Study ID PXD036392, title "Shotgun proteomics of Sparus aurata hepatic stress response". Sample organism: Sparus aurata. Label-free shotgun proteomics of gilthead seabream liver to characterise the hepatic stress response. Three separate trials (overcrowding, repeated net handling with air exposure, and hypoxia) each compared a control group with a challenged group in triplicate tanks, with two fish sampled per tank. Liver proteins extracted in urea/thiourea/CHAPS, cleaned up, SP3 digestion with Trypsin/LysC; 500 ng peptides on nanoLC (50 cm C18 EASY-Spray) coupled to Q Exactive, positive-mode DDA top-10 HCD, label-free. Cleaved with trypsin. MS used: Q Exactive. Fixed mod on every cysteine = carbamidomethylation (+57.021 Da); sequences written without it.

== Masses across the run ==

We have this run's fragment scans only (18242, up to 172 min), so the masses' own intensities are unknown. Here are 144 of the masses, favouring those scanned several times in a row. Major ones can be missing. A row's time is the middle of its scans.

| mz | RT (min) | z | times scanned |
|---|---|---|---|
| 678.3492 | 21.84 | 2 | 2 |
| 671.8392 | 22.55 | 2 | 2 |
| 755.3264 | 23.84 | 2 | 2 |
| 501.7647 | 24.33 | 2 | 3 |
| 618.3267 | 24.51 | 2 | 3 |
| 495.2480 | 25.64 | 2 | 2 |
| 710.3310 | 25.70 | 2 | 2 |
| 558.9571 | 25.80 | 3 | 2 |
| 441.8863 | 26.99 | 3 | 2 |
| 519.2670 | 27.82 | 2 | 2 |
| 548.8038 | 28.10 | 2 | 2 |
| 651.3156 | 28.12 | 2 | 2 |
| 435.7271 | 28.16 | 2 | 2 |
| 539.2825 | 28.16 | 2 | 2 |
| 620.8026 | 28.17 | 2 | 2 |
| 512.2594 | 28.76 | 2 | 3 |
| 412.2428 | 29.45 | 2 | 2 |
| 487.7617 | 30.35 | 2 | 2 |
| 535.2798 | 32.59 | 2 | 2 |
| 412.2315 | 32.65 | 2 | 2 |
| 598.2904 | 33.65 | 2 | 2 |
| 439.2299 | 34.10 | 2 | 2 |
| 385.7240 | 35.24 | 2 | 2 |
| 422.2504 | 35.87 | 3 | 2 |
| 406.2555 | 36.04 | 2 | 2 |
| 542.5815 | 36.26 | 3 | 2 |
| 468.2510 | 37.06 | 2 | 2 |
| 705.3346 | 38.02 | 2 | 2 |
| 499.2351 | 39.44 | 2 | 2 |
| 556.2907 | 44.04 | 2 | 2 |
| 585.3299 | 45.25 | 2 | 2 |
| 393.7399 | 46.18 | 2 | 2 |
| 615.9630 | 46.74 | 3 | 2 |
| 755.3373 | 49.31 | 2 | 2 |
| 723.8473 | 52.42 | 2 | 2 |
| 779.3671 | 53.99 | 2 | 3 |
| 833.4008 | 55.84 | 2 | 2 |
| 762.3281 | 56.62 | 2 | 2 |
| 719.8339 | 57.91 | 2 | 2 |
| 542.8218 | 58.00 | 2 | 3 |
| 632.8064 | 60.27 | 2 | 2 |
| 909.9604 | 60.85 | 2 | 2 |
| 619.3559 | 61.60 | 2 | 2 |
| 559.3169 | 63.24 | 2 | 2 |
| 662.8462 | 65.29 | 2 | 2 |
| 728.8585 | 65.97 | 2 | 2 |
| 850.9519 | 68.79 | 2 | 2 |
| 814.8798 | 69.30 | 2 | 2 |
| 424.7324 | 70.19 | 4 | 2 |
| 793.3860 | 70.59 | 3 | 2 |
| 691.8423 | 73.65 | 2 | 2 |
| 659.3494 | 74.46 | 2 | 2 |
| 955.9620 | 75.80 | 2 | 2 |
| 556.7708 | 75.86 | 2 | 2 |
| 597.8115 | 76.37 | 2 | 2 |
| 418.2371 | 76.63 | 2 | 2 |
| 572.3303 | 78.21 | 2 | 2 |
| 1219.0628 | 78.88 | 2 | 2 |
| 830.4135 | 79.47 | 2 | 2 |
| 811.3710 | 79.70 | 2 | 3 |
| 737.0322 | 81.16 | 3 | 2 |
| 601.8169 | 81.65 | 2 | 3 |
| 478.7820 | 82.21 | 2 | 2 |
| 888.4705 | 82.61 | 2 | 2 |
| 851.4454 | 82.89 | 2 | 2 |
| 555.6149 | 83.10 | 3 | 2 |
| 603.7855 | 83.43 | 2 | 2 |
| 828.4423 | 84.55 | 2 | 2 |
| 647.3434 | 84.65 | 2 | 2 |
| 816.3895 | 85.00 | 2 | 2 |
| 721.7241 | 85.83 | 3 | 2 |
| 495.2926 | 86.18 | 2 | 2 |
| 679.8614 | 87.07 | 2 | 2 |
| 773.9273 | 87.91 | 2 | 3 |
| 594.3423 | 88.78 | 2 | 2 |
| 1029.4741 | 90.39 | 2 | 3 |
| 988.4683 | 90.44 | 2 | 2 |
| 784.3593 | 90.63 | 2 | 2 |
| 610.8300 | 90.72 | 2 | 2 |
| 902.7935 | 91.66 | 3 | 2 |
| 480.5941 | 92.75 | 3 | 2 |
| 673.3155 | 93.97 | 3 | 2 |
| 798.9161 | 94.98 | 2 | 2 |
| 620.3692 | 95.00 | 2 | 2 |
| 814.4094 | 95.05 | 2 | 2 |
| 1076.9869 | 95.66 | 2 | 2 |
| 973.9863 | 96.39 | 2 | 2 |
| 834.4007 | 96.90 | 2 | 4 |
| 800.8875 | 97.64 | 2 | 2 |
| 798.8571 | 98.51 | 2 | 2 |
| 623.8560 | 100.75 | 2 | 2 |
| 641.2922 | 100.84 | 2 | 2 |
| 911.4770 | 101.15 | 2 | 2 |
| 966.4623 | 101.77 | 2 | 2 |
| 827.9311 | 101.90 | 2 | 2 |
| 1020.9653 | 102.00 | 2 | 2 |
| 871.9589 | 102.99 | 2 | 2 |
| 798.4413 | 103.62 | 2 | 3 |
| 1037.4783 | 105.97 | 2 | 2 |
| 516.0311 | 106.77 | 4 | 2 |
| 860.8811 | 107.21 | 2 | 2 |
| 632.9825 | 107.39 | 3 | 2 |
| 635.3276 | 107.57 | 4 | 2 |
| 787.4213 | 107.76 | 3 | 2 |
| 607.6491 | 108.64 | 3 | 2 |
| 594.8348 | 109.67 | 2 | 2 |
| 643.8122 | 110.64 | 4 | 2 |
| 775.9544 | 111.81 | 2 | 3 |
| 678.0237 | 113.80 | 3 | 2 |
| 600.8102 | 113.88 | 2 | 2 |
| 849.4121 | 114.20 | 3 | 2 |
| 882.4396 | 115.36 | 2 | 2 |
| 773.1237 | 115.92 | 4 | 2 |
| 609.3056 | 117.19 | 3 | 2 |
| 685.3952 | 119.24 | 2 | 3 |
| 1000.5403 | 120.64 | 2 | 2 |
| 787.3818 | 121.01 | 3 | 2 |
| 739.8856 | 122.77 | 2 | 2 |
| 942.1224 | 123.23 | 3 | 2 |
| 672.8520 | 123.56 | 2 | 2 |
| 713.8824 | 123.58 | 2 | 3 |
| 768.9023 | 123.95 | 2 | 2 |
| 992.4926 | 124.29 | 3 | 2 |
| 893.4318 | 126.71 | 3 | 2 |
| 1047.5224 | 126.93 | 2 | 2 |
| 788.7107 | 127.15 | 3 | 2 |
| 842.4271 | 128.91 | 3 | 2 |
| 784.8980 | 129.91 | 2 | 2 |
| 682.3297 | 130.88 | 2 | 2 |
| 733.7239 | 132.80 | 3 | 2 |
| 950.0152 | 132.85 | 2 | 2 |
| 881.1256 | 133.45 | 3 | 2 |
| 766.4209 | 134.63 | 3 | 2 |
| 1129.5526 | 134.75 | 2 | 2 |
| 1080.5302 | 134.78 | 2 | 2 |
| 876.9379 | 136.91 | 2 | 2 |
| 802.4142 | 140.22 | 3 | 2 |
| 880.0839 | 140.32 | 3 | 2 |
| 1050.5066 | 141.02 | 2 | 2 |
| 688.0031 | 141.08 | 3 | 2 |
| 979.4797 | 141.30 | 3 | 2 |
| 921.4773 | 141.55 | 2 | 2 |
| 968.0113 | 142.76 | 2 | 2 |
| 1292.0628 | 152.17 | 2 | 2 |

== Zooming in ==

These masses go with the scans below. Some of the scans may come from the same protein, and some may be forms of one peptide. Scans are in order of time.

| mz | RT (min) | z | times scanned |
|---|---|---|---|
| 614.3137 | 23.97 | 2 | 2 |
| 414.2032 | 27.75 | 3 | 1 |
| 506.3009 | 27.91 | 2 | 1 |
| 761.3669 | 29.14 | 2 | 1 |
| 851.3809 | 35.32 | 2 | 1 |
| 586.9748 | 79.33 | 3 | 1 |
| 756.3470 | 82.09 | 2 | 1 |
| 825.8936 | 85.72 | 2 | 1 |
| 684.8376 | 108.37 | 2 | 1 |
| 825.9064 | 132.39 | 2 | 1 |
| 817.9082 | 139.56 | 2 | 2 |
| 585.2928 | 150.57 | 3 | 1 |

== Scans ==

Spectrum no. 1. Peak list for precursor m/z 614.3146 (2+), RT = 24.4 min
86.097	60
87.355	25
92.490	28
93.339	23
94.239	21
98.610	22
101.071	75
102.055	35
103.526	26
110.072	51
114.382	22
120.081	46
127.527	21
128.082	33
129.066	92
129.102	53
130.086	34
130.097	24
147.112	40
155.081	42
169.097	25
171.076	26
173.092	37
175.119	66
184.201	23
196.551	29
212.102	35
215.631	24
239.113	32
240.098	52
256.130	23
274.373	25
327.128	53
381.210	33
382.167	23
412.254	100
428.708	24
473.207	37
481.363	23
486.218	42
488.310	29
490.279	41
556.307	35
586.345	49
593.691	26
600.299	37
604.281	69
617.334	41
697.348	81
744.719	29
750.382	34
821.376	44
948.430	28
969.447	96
What it could be: unassigned

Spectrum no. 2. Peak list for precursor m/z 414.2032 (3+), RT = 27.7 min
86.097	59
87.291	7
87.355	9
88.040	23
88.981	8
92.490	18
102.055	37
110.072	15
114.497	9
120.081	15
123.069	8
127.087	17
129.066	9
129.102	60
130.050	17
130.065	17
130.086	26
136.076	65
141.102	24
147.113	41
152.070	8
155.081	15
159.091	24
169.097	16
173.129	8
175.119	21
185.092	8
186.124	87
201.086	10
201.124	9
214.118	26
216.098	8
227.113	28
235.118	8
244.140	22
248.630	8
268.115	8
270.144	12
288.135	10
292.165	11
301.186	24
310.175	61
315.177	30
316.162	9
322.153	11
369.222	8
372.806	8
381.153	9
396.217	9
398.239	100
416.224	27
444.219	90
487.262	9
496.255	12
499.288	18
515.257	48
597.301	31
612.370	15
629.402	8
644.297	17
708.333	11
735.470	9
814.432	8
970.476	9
What it could be:
* SRAEAETWYK [confident]
Source protein: Cytoskeletal type II keratin 8 (A0A1S6JYS2)
Peak labels: imm(E) at 102.055, y1-H2O at 129.102, y1-NH3 at 130.086, imm(Y) at 136.076, y1 at 147.113, imm(W) at 159.091, b2-NH3 at 227.113, b2 at 244.140, y3++ at 248.630, y2-H2O at 292.165, y2 at 310.175, b3 at 315.177, a4 at 416.224, b4 at 444.219, a5 at 487.262, y3 at 496.255, b5 at 515.257, y4 at 597.301, b6 at 644.297, y5-H2O at 708.333

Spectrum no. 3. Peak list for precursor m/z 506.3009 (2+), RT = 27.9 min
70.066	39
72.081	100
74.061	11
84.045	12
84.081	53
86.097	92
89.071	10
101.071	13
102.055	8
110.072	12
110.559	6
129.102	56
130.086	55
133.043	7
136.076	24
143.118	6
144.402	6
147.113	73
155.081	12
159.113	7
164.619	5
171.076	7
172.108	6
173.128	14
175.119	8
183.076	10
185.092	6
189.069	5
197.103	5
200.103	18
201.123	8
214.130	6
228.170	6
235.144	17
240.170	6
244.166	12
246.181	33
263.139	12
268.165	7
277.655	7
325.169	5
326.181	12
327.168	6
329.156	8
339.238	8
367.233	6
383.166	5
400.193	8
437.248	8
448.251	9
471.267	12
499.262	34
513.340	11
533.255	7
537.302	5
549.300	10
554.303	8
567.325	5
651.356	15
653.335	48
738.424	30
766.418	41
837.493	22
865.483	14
What it could be:
* GRDAVPGLVK [confident]
Source protein: Alcohol dehydrogenase 1-like (LOC115566408, A0A671WYC0)
Peak labels: imm(P) at 70.066, imm(V) at 72.081, imm(K-NH3) at 84.081, imm(L/I) at 86.097, y1-H2O at 129.102, y1-NH3 at 130.086, y1 at 147.113, int(PG) at 155.081, b2-NH3 at 197.103, b2 at 214.130, y2-H2O at 228.170, y2 at 246.181, int(AVP) at 268.165, b7++ at 327.168, b3 at 329.156, int(VPGL) at 367.233, b4-NH3 at 383.166, b4 at 400.193, a5 at 471.267, b5 at 499.262, y5 at 513.340, b7 at 653.335, a8 at 738.424, b8 at 766.418, a9 at 837.493, b9 at 865.483

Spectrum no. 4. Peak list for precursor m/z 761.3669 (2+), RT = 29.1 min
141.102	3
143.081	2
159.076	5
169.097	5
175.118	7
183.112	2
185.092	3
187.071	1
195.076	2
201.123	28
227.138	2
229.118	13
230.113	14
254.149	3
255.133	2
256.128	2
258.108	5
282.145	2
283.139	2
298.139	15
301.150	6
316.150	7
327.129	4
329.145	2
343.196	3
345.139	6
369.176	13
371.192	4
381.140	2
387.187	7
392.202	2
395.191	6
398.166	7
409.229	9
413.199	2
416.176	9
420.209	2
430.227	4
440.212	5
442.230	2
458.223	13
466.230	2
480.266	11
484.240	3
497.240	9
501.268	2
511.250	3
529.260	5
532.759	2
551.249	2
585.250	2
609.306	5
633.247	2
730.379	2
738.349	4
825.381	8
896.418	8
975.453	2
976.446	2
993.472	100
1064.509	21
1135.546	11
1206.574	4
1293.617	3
What it could be:
* DISAAAPASEEAPHR [confident]
Source protein: Lectin, mannose-binding, 1 (LMAN1, A0A671VHL7)
Peak labels: int(AP-CO) at 141.102, int(AA) at 143.081, int(SA) at 159.076, int(AP) at 169.097, y1 at 175.118, a2 at 201.123, b2 at 229.118, int(SAA) at 230.113, int(PAS) at 256.128, b3-H2O at 298.139, int(SAAA) at 301.150, b3 at 316.150, int(ISAA) at 343.196, b4-H2O at 369.176, b4 at 387.187, y3-NH3 at 392.202, y3 at 409.229, y7++ at 413.199, a5 at 430.227, b5-H2O at 440.212, b5 at 458.223, y4 at 480.266, y9++ at 497.240, a6 at 501.268, b6-H2O at 511.250, b6 at 529.260, y10++ at 532.759, int(PASEEA) at 585.250, y5 at 609.306, y6 at 738.349, y7 at 825.381, y8 at 896.418, y9-H2O at 975.453, y9-NH3 at 976.446, y9 at 993.472, y10 at 1064.509, y11 at 1135.546, y12 at 1206.574, y13 at 1293.617

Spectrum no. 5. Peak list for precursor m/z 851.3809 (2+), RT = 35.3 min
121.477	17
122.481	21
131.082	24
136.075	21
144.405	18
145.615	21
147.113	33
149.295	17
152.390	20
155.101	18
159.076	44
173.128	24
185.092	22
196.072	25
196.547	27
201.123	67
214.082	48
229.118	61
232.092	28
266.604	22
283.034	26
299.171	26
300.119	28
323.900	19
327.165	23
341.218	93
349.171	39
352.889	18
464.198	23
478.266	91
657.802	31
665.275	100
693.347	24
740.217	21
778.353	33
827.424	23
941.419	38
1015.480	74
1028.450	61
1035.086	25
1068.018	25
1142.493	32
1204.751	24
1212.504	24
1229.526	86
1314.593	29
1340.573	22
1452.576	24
What it could be:
* GSSIQSNSYINSDSDK [confident]
Source protein: UBX domain-containing protein 4 (ubxn4, A0A671VIU3)
Peak labels: imm(Y) at 136.075, y1 at 147.113, b3-H2O at 214.082, b3 at 232.092, b4-H2O at 327.165, y3 at 349.171, y4 at 464.198, y6 at 665.275, y7 at 778.353, y8 at 941.419, y9 at 1028.450, y10 at 1142.493, y11-NH3 at 1212.504, y11 at 1229.526

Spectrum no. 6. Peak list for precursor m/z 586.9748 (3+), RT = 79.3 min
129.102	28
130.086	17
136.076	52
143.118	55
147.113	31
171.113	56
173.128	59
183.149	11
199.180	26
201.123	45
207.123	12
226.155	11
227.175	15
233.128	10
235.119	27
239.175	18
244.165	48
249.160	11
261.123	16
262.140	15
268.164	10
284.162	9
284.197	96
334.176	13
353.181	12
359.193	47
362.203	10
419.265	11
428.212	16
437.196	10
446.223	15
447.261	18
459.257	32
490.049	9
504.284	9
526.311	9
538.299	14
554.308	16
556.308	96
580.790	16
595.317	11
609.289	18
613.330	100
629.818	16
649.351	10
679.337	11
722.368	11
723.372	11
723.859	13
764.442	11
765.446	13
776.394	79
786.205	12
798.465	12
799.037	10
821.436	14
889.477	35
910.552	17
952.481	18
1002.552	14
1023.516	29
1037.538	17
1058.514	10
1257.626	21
What it could be:
* ISLTSPHAMVIYSPDK [confident]
Source protein: Soluble scavenger receptor cysteine-rich domain-containing protein SSC5D (LOC115573554, A0A671VY82)
Peak labels: y1-H2O at 129.102, y1-NH3 at 130.086, imm(Y) at 136.076, y1 at 147.113, a2 at 173.128, b2 at 201.123, y2 at 262.140, y6-NH3++ at 353.181, y3 at 359.193, y4-H2O at 428.212, int(PHAM) at 437.196, y4 at 446.223, y10++ at 580.790, y5 at 609.289, int(PHAMVI) at 649.351, y6 at 722.368, y7 at 821.436, y8 at 952.481, y9 at 1023.516, b10 at 1037.538, y11 at 1257.626

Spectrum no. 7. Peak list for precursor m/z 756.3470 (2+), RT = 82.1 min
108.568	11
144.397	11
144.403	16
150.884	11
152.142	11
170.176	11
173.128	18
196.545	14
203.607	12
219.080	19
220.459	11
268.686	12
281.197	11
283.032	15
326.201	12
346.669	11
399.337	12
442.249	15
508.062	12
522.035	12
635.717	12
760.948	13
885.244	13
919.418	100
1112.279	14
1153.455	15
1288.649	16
What it could be:
* SMFAGVPSMGESSPK [tentative]
Source protein: Surfeit locus protein 4 (surf4, A0A671YSV5), if the peptide is right
Peak labels: b2 at 219.080, y9 at 919.418

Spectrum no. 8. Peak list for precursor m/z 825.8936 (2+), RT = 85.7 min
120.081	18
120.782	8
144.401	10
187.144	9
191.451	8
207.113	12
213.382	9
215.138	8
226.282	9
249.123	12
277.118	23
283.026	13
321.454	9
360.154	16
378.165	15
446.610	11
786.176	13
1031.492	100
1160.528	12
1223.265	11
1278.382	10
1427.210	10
What it could be:
* FETLEPEMNNLGTR [fairly confident]
Source protein: Spectrin beta chain (SPTBN2, A0A671YL93)
Peak labels: imm(F) at 120.081, int(TL-CO) at 187.144, int(TL) at 215.138, a2 at 249.123, b2 at 277.118, b3-H2O at 360.154, b3 at 378.165, y9 at 1031.492, y10 at 1160.528

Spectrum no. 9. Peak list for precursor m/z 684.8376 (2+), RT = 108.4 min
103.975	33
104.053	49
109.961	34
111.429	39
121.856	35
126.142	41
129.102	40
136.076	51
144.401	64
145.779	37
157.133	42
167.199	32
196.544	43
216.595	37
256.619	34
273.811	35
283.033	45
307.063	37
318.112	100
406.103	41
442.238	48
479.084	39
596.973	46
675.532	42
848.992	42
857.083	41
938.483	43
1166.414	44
What it could be:
* MDAIYGTLEDLK [tentative]
Source protein: Succinate dehydrogenase [ubiquinone] flavoprotein subunit, mitochondrial (SDHA, A0A0F6MX15), if the peptide is right
Peak labels: imm(M) at 104.053, y1-H2O at 129.102, imm(Y) at 136.076, b3 at 318.112, y8 at 938.483

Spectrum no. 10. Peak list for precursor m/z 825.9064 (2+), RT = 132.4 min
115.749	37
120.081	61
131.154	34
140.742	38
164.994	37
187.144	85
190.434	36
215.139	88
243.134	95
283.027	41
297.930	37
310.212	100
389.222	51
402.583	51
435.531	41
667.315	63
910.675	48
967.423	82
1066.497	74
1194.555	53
What it could be:
* LTLEQVNDAIEM[+15.9949]MK [tentative]
* LTLEQVNDAIEMM[+15.9949]K [doubtful]
The site of the modification is ambiguous.
Source protein: Alcohol dehydrogenase 1-like (LOC115566408, A0A671WYC0)
Peak labels (first sequence): a2 at 187.144, b2 at 215.139, int(LE) at 243.134, b3-H2O at 310.212, y5 at 667.315, y8 at 967.423, y9 at 1066.497, y10 at 1194.555

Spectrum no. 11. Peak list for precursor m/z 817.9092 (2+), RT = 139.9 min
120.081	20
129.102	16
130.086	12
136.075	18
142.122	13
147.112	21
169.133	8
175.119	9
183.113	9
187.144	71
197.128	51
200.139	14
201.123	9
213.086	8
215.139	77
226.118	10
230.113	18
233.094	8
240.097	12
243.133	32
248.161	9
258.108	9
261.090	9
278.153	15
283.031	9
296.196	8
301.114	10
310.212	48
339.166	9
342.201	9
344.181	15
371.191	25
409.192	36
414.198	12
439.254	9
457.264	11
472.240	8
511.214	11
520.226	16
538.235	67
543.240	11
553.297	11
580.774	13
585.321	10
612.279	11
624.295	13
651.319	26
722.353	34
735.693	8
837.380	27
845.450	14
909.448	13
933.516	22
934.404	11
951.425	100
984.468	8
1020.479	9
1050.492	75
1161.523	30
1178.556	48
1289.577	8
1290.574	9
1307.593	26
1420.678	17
What it could be:
* LTLEQVNDAIEMMK [confident]
Source protein: Alcohol dehydrogenase 1-like (LOC115566408, A0A671WYC0)
Peak labels: y1-H2O at 129.102, y1-NH3 at 130.086, y1 at 147.112, a2 at 187.144, b2-H2O at 197.128, b2 at 215.139, int(EQ-CO) at 230.113, int(EM-CO) at 233.094, int(EQ-H2O) at 240.097, int(LE) at 243.133, int(EQ) at 258.108, int(EM) at 261.090, y2 at 278.153, int(NDA) at 301.114, b3-H2O at 310.212, int(TLE) at 344.181, int(LEQ) at 371.191, y3 at 409.192, int(NDAI) at 414.198, b4-H2O at 439.254, b4 at 457.264, int(TLEQ) at 472.240, y4-H2O at 520.226, y4 at 538.235, y10-H2O++ at 580.774, b5 at 585.321, y5 at 651.319, y6 at 722.353, y7 at 837.380, y8-NH3 at 934.404, y8 at 951.425, y9 at 1050.492, y10-NH3 at 1161.523, y10 at 1178.556, y11-H2O at 1289.577, y11-NH3 at 1290.574, y11 at 1307.593, y12 at 1420.678

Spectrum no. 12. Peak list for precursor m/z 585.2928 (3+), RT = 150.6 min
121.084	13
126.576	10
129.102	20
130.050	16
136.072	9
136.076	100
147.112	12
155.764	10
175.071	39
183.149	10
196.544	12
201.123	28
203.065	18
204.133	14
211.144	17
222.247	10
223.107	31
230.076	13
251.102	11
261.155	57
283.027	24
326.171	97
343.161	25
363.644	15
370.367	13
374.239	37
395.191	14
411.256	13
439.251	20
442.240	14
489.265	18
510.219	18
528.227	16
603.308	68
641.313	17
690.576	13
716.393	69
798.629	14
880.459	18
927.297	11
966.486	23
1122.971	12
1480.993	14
What it could be:
* DSPLDIFSYLNDIGGK [confident]
Source protein: Argininosuccinate synthase (ASS1, A0A671YST2)
Peak labels: y1-H2O at 129.102, imm(Y) at 136.076, y1 at 147.112, a2 at 175.071, int(PL-CO) at 183.149, b2 at 203.065, y2 at 204.133, int(PL) at 211.144, int(SY-CO) at 223.107, int(ND) at 230.076, int(SY) at 251.102, y3 at 261.155, int(PLD) at 326.171, int(LND) at 343.161, y4 at 374.239, b4-H2O at 395.191, int(PLDI) at 439.251, y5 at 489.265, b5-H2O at 510.219, b5 at 528.227, y6 at 603.308, b6 at 641.313, y7 at 716.393, y9 at 966.486

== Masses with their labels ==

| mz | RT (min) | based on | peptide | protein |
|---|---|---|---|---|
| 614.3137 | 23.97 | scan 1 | not assigned | - |
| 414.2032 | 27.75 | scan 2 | SRAEAETWYK | Cytoskeletal type II keratin 8 (A0A1S6JYS2) |
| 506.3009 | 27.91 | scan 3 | GRDAVPGLVK | Alcohol dehydrogenase 1-like (A0A671WYC0) |
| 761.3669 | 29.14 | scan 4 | DISAAAPASEEAPHR | LMAN1 |
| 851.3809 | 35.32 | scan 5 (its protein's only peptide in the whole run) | GSSIQSNSYINSDSDK | ubxn4 (rests on one peptide) |
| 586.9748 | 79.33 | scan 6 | ISLTSPHAMVIYSPDK | Soluble scavenger receptor cysteine-rich domain-containing protein SSC5D (A0A671VY82) |
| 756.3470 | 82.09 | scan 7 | SMFAGVPSMGESSPK (uncertain) | surf4, if the peptide is right |
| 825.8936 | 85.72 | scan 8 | FETLEPEMNNLGTR | SPTBN2 |
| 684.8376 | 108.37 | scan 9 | MDAIYGTLEDLK (uncertain) | SDHA, if the peptide is right |
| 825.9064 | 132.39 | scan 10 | LTLEQVNDAIEM[+15.9949]MK (site uncertain) | Alcohol dehydrogenase 1-like (A0A671WYC0) |
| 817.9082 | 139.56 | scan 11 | LTLEQVNDAIEMMK | Alcohol dehydrogenase 1-like (A0A671WYC0) |
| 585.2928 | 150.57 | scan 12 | DSPLDIFSYLNDIGGK | ASS1 |

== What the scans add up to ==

- Scans 3, 10 and 11: 2 peptides of Alcohol dehydrogenase 1-like (LOC115566408, A0A671WYC0). These scans cover residues 356-365 and 382-395 of its 409 residues.